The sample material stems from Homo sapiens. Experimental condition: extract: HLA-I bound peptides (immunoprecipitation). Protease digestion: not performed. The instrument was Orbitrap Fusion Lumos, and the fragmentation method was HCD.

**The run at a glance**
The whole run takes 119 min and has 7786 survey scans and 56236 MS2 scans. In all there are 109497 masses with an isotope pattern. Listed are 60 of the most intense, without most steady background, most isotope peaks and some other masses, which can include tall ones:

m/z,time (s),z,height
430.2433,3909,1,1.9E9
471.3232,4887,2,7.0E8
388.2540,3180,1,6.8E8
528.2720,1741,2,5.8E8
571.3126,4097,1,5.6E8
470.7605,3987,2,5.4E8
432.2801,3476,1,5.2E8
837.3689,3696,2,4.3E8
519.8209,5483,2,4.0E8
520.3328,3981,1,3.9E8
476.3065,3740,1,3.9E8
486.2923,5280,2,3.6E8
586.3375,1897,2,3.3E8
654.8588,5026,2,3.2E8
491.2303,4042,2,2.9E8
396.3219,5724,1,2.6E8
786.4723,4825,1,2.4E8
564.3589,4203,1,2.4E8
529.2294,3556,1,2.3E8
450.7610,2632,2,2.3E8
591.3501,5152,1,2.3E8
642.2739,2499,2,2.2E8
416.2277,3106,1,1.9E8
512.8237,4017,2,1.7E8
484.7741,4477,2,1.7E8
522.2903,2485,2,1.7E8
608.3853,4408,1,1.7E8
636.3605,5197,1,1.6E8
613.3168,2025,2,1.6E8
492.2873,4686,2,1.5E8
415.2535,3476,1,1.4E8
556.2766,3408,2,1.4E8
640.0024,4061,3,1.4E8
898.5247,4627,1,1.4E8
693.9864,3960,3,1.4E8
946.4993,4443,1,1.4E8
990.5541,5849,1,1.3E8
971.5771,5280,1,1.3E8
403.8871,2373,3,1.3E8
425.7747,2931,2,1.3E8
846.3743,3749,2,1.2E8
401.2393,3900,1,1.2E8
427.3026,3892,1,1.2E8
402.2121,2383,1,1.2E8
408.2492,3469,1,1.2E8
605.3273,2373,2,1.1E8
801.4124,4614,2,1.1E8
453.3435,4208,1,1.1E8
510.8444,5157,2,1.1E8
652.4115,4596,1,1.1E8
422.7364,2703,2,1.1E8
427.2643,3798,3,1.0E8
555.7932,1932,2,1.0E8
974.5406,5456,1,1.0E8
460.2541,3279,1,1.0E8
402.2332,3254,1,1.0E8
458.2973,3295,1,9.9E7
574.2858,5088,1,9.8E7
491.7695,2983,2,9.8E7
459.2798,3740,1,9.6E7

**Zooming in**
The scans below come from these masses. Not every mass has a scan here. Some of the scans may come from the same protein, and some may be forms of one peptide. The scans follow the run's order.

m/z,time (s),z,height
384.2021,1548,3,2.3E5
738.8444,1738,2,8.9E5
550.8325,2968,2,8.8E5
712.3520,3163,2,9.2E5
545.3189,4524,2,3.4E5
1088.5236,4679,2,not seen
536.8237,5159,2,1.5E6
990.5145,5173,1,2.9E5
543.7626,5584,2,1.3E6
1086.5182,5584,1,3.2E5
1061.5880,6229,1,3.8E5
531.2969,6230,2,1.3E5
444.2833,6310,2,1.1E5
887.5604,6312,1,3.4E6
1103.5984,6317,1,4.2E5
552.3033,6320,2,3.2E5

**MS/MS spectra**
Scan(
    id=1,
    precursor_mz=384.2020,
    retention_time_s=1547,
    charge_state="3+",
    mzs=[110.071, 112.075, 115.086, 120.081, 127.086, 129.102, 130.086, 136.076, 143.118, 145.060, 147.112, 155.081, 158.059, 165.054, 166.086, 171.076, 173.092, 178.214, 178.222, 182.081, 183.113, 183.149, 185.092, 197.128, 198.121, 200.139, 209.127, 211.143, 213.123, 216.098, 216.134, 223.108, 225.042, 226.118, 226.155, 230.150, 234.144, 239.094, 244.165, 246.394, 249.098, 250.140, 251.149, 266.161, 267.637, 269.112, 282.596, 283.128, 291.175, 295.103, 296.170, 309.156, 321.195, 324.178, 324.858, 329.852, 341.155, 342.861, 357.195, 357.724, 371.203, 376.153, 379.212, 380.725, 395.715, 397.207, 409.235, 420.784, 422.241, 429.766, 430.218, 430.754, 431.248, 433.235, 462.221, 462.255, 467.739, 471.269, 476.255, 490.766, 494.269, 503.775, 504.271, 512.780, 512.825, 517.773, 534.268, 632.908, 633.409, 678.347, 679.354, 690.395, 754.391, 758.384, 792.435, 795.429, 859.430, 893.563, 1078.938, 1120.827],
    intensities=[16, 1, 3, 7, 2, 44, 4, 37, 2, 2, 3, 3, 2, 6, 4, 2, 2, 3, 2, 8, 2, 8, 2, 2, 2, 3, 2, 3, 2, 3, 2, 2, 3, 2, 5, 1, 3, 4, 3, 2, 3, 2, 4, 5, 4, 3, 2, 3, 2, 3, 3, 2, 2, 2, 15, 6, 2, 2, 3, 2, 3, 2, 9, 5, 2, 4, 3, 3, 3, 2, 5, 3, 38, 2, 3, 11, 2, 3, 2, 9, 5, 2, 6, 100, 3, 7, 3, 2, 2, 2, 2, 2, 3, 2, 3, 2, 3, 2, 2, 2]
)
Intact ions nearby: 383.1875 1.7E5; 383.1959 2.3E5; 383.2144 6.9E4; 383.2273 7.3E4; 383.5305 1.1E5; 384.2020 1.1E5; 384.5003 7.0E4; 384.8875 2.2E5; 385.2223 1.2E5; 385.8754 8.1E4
Potential peptides:
1. KVM[+15.9949]ELHKSY [95%]
2. KVM[+15.9949]EIHSKY [5%]
More than one peptide fits the precursor and some of the fragments.
From: Protein 4.1 (EPB41, P11171)
Assignments for the leading candidate: 182.081 y1, 269.112 y2, 397.207 y3, 534.268 y4, 267.637 y4++, 324.178 y5++, 462.221 y7++, 754.391 b6, 758.384 y6-H2O, 859.430 y7-CH4SO, 430.218 y7-CH4SO++, 211.143 b2-NH3, 357.195 b3-H2O, 690.395 b6-CH4SO, 433.235 b7-NH3++, 476.255 b8-H2O++, 110.071 imm(H), 136.076 imm(Y)

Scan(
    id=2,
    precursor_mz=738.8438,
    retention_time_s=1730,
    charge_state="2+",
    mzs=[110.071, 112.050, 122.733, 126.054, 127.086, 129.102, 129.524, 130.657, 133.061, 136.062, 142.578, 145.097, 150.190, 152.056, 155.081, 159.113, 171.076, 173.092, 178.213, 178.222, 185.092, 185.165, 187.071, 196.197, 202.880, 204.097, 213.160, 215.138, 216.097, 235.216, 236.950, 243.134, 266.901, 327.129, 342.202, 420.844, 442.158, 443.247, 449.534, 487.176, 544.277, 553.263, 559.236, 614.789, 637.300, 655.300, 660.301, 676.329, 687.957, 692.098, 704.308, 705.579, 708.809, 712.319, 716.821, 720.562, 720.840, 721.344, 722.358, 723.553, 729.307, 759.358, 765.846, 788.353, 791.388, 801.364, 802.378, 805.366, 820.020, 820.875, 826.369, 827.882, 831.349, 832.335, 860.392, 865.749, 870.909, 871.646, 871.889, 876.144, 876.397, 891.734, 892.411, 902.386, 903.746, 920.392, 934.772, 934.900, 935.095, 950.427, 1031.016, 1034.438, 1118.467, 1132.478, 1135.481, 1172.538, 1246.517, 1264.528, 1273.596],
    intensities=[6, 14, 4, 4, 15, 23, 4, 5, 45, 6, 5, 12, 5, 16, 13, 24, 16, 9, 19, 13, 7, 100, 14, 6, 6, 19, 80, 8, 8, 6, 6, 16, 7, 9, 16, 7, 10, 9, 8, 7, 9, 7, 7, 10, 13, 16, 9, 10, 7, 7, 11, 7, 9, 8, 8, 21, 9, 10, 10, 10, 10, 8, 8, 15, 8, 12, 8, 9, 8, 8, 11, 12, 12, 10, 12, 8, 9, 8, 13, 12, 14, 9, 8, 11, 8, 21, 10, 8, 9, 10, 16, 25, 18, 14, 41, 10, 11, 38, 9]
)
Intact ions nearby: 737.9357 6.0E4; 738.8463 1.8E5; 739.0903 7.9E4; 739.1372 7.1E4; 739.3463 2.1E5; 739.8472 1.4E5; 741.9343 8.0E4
Potential peptides:
1. VLETNDEKDQTAN [99%]
From: Solute carrier organic anion transporter family member 1B1 (SLCO1B1, Q9Y6L6)
Assignments: 133.061 y1, 204.097 y2, 676.329 y6, 805.366 y7, 920.392 y8, 1034.438 y9, 1135.481 y10, 1264.528 y11, 213.160 b2, 342.202 b3, 443.247 b4, 801.364 b7, 1172.538 b10, 1273.596 b11, 637.300 b11++, 187.071 y2-NH3, 788.353 y7-NH3, 902.386 y8-H2O, 1118.467 y10-NH3, 559.236 y10-H2O++, 1246.517 y11-H2O, 655.300 b6-NH3, 185.165 a2, 145.097 int. TA-CO, 155.081 int. TA-H2O, 173.092 int. TA, 215.138 int. LE-CO, 216.097 int. TN, 243.134 int. LE

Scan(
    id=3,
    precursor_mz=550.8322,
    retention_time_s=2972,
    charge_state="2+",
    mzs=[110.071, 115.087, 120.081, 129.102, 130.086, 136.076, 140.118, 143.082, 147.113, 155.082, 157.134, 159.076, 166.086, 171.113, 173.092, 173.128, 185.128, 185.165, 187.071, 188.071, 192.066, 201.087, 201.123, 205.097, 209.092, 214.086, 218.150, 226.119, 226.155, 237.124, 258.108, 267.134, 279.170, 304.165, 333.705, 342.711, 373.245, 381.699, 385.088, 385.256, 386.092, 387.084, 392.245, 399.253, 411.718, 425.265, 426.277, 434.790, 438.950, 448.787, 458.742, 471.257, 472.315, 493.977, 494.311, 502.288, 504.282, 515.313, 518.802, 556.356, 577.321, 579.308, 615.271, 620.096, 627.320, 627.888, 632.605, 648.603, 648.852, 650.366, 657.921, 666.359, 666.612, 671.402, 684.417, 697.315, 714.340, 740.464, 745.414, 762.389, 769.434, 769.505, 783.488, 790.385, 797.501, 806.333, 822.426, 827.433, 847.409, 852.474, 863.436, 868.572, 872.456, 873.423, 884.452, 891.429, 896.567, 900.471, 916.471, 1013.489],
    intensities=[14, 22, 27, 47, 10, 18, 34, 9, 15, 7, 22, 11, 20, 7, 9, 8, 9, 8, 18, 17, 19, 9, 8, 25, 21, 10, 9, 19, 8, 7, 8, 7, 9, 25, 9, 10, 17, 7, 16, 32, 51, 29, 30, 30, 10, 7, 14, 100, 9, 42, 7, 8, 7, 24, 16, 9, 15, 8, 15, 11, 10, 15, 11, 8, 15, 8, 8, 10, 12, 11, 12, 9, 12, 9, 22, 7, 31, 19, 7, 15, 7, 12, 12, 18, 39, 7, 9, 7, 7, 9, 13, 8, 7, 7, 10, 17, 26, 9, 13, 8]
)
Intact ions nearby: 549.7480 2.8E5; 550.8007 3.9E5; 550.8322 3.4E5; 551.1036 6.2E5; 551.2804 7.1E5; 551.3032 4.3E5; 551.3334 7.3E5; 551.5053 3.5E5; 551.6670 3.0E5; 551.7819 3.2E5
Potential peptides:
1. VTRAKQIVW [85%]
From: Phosphoglycerate kinase 1 (PGK1, P00558)
Assignments: 205.097 y1, 304.165 y2, 201.123 b2, 556.356 b5, 684.417 b6, 342.711 b6++, 797.501 b7, 399.253 b7++, 896.567 b8, 448.787 b8++, 333.705 b6-H2O++, 173.128 a2, 769.505 a7, 868.572 a8

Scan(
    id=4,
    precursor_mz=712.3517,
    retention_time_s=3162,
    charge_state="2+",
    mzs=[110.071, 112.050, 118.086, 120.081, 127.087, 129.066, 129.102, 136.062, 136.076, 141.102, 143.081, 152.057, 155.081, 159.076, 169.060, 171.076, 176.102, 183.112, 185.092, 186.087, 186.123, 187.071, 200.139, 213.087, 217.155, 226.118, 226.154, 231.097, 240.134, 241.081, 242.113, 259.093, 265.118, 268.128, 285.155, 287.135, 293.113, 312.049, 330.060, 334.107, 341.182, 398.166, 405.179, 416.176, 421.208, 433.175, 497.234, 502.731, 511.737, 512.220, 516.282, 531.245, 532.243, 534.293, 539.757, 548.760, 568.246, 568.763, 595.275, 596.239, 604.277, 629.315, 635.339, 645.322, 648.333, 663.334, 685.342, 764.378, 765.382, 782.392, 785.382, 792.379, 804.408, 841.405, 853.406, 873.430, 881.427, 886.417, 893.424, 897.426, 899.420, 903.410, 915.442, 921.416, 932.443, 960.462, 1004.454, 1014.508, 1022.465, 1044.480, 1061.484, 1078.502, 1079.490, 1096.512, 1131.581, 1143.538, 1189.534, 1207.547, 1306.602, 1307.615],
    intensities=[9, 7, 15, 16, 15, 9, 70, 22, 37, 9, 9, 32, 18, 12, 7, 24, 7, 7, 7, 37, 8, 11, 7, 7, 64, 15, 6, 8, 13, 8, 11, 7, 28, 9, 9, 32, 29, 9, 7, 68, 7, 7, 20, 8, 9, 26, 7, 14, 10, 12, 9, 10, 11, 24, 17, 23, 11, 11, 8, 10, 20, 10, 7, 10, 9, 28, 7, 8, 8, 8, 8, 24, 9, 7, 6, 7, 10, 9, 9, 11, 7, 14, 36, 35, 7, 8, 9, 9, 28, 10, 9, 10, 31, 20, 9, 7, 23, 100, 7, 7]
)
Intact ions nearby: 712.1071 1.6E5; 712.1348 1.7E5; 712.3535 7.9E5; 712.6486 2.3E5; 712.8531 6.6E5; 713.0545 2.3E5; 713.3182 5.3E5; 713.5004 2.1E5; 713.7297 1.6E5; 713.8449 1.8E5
Potential peptides:
1. YEKLEEETGQVV [99%]
From: Dimethylglycine dehydrogenase, mitochondrial (DMGDH, Q9UI17)
Assignments: 118.086 y1, 217.155 y2, 1131.581 y10, 293.113 b2, 421.208 b3, 534.293 b4, 663.334 b5, 792.379 b6, 921.416 b7, 1022.465 b8, 511.737 b8++, 1079.490 b9, 1207.547 b10, 604.277 b10++, 516.282 b4-H2O, 645.322 b5-H2O, 903.410 b7-H2O, 1004.454 b8-H2O, 502.731 b8-H2O++, 1061.484 b9-H2O, 531.245 b9-H2O++, 1189.534 b10-H2O, 595.275 b10-H2O++, 265.118 a2, 635.339 a5, 764.378 a6, 893.424 a7, 285.155 int. GQV, 287.135 int. TGQ, 416.176 int. ETGQ, 136.076 imm(Y)

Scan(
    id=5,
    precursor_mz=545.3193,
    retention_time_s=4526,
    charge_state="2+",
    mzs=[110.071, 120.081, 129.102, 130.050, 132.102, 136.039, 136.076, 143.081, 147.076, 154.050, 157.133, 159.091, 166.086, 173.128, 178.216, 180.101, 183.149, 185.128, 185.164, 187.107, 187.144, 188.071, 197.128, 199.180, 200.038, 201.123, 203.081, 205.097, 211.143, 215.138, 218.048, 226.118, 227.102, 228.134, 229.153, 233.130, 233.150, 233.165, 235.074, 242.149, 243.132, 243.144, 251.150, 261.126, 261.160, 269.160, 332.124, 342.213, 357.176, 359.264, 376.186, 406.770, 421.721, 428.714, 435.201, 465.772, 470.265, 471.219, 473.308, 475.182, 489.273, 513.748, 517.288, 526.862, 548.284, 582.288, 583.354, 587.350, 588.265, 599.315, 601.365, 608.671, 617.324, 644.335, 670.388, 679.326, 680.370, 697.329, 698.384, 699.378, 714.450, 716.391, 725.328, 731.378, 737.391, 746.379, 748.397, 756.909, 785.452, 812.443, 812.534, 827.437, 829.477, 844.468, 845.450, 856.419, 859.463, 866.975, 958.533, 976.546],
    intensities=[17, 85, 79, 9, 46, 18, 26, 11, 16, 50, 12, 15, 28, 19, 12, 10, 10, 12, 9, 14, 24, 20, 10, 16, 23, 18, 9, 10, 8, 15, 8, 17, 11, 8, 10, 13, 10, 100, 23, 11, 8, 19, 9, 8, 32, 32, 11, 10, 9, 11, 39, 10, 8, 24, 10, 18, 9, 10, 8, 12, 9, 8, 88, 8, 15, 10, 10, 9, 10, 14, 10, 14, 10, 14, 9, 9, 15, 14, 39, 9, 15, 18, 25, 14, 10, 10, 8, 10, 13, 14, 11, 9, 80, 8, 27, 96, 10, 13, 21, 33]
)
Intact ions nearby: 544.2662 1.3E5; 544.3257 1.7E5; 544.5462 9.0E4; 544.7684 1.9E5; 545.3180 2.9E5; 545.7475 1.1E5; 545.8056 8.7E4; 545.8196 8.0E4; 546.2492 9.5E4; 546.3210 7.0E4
Potential peptides:
1. IFDLQNKVL [99%]
From: Transcription initiation factor TFIID subunit 1 (TAF1, P21675) (or a close relative)
Assignments: 132.102 y1, 359.264 y3, 473.308 y4, 601.365 y5, 714.450 y6, 829.477 y7, 976.546 y8, 261.160 b2, 376.186 b3, 489.273 b4, 617.324 b5, 731.378 b6, 859.463 b7, 958.533 b8, 812.443 y7-NH3, 599.315 b5-H2O, 421.721 b7-NH3++, 233.165 a2, 342.213 int. NKV, 357.176 int. DLQ, 471.219 int. DLQN, 120.081 imm(F)

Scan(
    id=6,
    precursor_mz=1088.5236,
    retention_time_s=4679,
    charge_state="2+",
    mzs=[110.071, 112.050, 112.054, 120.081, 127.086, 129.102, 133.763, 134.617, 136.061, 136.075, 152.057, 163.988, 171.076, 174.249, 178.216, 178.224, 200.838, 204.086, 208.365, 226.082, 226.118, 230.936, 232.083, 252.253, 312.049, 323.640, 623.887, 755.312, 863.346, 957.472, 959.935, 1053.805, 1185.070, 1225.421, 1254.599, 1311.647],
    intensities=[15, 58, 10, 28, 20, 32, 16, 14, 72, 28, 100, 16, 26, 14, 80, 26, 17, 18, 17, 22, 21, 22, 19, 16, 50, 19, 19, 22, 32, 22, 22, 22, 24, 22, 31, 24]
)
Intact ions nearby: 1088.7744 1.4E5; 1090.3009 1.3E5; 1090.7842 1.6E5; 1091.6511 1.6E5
Potential peptides: no confident match

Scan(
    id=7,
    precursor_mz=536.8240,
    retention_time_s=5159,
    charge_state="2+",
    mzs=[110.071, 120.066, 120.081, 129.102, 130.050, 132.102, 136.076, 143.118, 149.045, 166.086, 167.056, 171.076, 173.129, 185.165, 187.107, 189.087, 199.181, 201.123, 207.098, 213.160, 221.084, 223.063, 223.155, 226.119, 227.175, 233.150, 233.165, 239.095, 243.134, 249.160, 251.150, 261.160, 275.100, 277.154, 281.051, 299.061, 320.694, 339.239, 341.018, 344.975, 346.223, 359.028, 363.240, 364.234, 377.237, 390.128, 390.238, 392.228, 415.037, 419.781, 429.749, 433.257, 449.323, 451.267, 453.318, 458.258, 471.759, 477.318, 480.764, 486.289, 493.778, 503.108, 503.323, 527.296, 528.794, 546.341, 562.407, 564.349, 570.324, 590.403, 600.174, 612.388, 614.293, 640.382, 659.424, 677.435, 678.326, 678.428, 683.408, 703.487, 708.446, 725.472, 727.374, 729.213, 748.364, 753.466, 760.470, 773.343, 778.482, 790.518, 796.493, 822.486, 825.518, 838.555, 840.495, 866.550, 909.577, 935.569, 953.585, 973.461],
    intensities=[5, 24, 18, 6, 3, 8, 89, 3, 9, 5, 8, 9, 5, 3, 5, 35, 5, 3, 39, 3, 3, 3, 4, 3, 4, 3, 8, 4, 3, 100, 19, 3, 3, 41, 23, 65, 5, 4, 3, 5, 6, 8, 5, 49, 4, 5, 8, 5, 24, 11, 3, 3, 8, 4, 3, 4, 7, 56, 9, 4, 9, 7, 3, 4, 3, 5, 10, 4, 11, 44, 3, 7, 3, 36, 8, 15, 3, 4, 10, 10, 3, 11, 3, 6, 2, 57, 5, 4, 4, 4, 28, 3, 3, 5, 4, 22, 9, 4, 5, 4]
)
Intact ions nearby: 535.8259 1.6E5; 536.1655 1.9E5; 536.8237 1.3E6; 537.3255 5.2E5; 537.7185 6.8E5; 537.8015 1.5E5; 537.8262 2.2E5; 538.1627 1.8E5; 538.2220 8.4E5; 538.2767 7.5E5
Potential peptides:
1. YLILHLIST [99%]
From: Mini-chromosome maintenance complex-binding protein (MCMBP, Q9BTE3)
Assignments: 120.066 y1, 207.098 y2, 570.324 y5, 683.408 y6, 796.493 y7, 909.577 y8, 277.154 b2, 390.238 b3, 503.323 b4, 640.382 b5, 320.694 b5++, 753.466 b6, 377.237 b6++, 866.550 b7, 953.585 b8, 189.087 y2-H2O, 778.482 y7-H2O, 935.569 b8-H2O, 249.160 a2, 612.388 a5, 725.472 a6, 838.555 a7, 173.129 int. IS-CO, 199.181 int. LI-CO, 201.123 int. IS, 223.155 int. LH-CO, 227.175 int. LI, 251.150 int. LH, 364.234 int. ILH, 451.267 int. HLIS, 477.318 int. LILH, 110.071 imm(H), 136.076 imm(Y)

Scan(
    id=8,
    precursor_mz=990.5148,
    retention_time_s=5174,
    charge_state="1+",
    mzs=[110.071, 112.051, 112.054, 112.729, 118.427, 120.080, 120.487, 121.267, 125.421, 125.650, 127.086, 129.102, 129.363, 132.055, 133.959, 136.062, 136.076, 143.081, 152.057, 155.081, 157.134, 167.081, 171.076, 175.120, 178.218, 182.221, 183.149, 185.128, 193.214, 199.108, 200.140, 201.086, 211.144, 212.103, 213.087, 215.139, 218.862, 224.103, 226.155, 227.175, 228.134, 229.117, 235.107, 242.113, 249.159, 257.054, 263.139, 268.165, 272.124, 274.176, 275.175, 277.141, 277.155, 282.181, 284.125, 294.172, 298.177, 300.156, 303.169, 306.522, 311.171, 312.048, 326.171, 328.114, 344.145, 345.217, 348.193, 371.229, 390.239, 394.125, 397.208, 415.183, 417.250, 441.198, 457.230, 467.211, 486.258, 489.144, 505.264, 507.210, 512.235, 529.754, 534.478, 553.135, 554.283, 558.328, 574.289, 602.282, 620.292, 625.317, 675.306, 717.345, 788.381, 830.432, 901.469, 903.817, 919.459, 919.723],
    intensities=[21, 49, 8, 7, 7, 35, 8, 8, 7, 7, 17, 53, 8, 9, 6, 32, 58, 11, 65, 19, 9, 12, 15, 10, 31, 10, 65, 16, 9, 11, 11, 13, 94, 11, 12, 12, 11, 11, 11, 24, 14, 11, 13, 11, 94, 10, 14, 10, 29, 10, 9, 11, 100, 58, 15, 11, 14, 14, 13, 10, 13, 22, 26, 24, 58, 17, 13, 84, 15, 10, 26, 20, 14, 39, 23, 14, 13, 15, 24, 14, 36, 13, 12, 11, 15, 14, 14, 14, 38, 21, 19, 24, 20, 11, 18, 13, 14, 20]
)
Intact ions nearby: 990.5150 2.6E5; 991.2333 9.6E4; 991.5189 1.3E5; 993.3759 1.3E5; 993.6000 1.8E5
Potential peptides:
1. YLLDDPLAA [99%]
From: ATP-binding cassette sub-family C member 6 (ABCC6, O95255) (or a close relative)
Assignments: 274.176 y3, 371.229 y4, 486.258 y5, 277.155 b2, 390.239 b3, 505.264 b4, 620.292 b5, 717.345 b6, 830.432 b7, 901.469 b8, 143.081 y2-H2O, 602.282 b5-H2O, 249.159 a2, 282.181 int. PLA, 326.171 int. DPL, 328.114 int. DDP, 344.145 int. LDD, 397.208 int. DPLA, 441.198 int. LDDP, 457.230 int. LLDD, 136.076 imm(Y)

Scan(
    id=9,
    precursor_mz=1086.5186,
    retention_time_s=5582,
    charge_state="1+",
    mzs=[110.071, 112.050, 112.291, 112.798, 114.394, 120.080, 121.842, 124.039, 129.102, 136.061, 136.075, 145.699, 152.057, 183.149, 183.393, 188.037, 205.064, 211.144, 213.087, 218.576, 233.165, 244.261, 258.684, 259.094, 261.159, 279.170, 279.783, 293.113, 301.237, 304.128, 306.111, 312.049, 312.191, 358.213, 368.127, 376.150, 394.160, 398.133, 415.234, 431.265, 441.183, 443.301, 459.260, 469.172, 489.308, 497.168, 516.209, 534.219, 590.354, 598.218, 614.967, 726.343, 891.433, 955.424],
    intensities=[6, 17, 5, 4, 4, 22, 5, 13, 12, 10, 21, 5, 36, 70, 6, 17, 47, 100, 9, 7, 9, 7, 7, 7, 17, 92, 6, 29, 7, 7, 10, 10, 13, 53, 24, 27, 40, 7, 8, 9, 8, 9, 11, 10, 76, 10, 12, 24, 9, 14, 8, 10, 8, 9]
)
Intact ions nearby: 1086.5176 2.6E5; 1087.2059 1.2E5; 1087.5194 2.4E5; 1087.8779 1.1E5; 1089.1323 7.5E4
Potential peptides:
1. GM[+15.9949]YETPLFL [99%]
From: Nucleoprotein TPR (TPR, P12270)
Assignments: 279.170 y2, 489.308 y4, 590.354 y5, 205.064 b2, 368.127 b3, 497.168 b4, 598.218 b5, 955.424 b8, 261.159 y2-H2O, 304.128 b3-CH4SO, 534.219 b5-CH4SO, 469.172 a4, 312.191 int. TPL, 358.213 int. PLF, 376.150 int. YET-H2O, 394.160 int. YET, 459.260 int. TPLF, 120.080 imm(F), 136.075 imm(Y)

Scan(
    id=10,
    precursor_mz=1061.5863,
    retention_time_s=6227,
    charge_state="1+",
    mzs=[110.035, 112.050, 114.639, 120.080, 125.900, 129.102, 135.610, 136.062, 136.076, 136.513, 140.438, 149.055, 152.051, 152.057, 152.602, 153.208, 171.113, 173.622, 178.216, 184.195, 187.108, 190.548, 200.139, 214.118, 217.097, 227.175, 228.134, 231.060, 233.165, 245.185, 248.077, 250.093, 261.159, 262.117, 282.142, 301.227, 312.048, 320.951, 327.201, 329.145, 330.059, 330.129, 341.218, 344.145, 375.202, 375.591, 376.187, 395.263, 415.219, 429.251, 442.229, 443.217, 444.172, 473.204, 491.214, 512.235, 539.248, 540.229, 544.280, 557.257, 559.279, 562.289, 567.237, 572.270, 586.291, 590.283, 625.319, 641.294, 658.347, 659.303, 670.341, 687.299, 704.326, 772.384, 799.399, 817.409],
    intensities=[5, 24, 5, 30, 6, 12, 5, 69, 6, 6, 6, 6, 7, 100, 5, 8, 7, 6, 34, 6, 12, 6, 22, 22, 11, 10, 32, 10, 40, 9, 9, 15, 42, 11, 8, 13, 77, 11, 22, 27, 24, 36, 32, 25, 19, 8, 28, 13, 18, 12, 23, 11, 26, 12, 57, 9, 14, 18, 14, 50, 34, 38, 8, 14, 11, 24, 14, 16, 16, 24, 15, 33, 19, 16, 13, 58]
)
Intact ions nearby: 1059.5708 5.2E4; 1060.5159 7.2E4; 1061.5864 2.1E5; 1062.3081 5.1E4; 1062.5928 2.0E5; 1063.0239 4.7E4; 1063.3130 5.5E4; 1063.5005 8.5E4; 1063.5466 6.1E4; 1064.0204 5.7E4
Potential peptides:
1. FLDDVNLIL [99%]
From: Transcription initiation factor TFIID subunit 1 (TAF1, P21675) (or a close relative)
Assignments: 245.185 y2, 261.159 b2, 376.187 b3, 491.214 b4, 590.283 b5, 704.326 b6, 817.409 b7, 227.175 y2-H2O, 473.204 b4-H2O, 572.270 b5-H2O, 687.299 b6-NH3, 799.399 b7-H2O, 233.165 a2, 562.289 a5, 327.201 int. VNL, 329.145 int. DVN, 330.129 int. DDV, 341.218 int. NLI, 344.145 int. LDD, 442.229 int. DVNL, 443.217 int. LDDV, 444.172 int. DDVN, 120.080 imm(F)

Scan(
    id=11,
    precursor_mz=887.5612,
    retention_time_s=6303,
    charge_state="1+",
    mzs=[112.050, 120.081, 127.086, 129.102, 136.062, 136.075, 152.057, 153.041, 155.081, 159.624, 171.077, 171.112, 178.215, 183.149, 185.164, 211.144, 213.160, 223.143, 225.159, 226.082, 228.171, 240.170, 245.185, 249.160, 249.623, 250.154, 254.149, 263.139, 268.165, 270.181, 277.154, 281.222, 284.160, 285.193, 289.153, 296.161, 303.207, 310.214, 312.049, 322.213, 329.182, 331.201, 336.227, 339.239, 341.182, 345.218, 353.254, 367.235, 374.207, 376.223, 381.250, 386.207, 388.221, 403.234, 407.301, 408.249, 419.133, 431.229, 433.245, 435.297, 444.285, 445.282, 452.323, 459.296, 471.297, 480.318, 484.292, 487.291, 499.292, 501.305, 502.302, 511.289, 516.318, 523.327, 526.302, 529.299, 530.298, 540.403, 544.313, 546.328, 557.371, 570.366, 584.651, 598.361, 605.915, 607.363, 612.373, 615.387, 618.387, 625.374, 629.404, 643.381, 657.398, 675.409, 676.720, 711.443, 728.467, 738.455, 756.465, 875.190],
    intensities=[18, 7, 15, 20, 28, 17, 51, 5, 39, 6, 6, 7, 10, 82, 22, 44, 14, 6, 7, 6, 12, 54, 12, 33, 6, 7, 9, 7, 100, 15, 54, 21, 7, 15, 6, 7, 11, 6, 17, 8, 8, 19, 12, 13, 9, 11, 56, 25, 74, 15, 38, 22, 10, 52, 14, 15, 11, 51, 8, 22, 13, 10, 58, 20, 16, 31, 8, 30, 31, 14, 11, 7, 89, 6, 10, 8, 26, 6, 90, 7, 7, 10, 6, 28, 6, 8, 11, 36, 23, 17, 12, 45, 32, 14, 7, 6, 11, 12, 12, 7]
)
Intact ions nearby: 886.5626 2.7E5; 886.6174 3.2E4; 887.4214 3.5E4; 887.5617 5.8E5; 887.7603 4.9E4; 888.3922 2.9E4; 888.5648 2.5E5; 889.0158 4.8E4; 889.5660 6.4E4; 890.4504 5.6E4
Potential peptides:
1. VLGPIYLL [90%]
From: ATP-binding cassette sub-family C member 6 (ABCC6, O95255)
Assignments: 245.185 y2, 408.249 y3, 618.387 y5, 675.409 y6, 213.160 b2, 270.181 b3, 367.235 b4, 480.318 b5, 643.381 b6, 756.465 b7, 625.374 b6-H2O, 738.455 b7-H2O, 185.164 a2, 339.239 a4, 452.323 a5, 615.387 a6, 728.467 a7, 136.075 imm(Y)

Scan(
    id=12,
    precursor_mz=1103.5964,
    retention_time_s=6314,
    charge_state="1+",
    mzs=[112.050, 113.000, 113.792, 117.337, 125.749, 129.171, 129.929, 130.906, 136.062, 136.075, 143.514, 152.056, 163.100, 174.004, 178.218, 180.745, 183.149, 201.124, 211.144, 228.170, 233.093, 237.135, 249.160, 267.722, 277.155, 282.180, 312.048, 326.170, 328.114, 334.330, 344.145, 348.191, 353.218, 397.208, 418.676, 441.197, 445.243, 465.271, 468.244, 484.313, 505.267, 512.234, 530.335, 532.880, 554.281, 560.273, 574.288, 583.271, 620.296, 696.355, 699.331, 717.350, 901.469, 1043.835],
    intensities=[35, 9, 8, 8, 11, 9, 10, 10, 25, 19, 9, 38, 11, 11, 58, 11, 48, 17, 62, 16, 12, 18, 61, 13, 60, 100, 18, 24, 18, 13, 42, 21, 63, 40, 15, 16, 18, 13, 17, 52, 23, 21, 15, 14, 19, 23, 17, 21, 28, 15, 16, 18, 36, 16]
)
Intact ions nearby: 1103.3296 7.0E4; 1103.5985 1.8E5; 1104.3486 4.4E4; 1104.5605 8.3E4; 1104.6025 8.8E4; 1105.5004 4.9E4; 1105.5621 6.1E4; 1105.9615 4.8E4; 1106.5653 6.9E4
Against scan 8, the neutral mass is about 113.08 Da heavier. Shared peaks include scan 8's b2, b4, b5, b6 and b8. Moved by the same mass: scan 8's y4 to 484.313 (y5 here).
Potential peptides:
1. YLLDDPLAAL [99%]
From: ATP-binding cassette sub-family C member 6 (ABCC6, O95255)
Assignments: 484.313 y5, 277.155 b2, 505.267 b4, 620.296 b5, 717.350 b6, 901.469 b8, 696.355 y7-H2O, 699.331 b6-H2O, 249.160 a2, 282.180 int. PLA, 326.170 int. DPL, 328.114 int. DDP, 344.145 int. LDD, 353.218 int. PLAA, 397.208 int. DPLA, 441.197 int. LDDP, 136.075 imm(Y)

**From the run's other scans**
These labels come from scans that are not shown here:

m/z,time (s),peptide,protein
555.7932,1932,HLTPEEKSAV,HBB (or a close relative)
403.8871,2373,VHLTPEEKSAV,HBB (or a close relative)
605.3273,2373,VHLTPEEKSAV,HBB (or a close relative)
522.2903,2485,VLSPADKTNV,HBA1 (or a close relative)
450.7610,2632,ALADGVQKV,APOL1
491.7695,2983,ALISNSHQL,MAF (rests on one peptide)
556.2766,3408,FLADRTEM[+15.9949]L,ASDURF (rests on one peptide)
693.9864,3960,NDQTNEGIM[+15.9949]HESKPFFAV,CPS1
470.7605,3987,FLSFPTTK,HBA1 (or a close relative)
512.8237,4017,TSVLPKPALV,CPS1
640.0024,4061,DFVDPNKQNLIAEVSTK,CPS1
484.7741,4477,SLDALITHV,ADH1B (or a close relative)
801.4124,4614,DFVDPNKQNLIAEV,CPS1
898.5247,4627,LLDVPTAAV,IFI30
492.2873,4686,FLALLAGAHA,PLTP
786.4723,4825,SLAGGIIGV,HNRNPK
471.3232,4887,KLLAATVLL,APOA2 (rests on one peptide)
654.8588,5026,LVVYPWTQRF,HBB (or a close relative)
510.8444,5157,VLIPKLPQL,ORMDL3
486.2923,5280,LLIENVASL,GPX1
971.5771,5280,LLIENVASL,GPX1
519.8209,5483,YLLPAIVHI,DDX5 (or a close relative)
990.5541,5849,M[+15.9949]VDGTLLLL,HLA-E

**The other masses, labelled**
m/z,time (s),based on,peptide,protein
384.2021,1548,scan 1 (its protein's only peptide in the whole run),KVM[+15.9949]ELHKSY,EPB41 (rests on one peptide)
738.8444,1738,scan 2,VLETNDEKDQTAN,SLCO1B1
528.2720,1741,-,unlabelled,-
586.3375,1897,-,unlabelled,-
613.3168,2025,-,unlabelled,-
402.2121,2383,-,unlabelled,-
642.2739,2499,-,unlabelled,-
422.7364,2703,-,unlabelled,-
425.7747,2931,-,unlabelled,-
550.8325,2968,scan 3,VTRAKQIVW,PGK1
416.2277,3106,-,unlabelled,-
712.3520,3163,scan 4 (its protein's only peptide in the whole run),YEKLEEETGQVV,DMGDH (rests on one peptide)
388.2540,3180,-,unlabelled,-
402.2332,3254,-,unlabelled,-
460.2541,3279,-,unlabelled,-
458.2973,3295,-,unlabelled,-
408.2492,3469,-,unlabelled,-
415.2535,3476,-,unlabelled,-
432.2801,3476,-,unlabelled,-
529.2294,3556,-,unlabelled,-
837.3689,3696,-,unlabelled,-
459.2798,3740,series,"probably an ethoxylated polymer, in a series 44.026 Da apart in neutral mass",-
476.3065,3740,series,"probably an ethoxylated polymer, in a series 44.026 Da apart in neutral mass",-
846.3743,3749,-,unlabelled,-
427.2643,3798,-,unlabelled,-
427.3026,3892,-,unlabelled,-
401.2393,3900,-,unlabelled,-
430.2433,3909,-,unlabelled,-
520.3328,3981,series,"probably an ethoxylated polymer, in a series 44.026 Da apart in neutral mass",-
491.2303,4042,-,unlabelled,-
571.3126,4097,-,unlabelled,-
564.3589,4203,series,"probably an ethoxylated polymer, in a series 44.026 Da apart in neutral mass",-
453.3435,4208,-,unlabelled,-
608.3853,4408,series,"probably an ethoxylated polymer, in a series 44.026 Da apart in neutral mass",-
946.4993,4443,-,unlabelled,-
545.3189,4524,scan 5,IFDLQNKVL,TAF1 (or a close relative)
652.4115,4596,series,"probably an ethoxylated polymer, in a series 44.026 Da apart in neutral mass",-
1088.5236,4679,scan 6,unlabelled,-
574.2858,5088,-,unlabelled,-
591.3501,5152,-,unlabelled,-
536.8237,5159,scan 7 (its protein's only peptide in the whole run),YLILHLIST,MCMBP (rests on one peptide)
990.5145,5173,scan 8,YLLDDPLAA,ABCC6 (or a close relative)
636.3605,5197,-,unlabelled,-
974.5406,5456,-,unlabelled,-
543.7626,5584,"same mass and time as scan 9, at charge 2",GM[+15.9949]YETPLFL,TPR
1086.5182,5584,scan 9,GM[+15.9949]YETPLFL,TPR
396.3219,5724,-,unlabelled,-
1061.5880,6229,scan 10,FLDDVNLIL,TAF1 (or a close relative)
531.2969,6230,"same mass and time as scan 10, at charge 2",FLDDVNLIL,TAF1 (or a close relative)
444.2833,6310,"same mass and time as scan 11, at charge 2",VLGPIYLL,ABCC6
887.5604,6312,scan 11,VLGPIYLL,ABCC6
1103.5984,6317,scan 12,YLLDDPLAAL,ABCC6
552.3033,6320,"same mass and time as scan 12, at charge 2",YLLDDPLAAL,ABCC6

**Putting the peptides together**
- Scans 5 and 10: 2 peptides of Transcription initiation factor TFIID subunit 1 (TAF1, P21675). These scans cover residues 1090-1098 and 1589-1597 of its 1893 residues. Each could also come from a close relative.
- Scans 8, 11 and 12: 3 peptides of ATP-binding cassette sub-family C member 6 (ABCC6, O95255). These scans cover residues 46-53 and 774-783 of its 1503 residues. 1 of the peptides could also come from a close relative.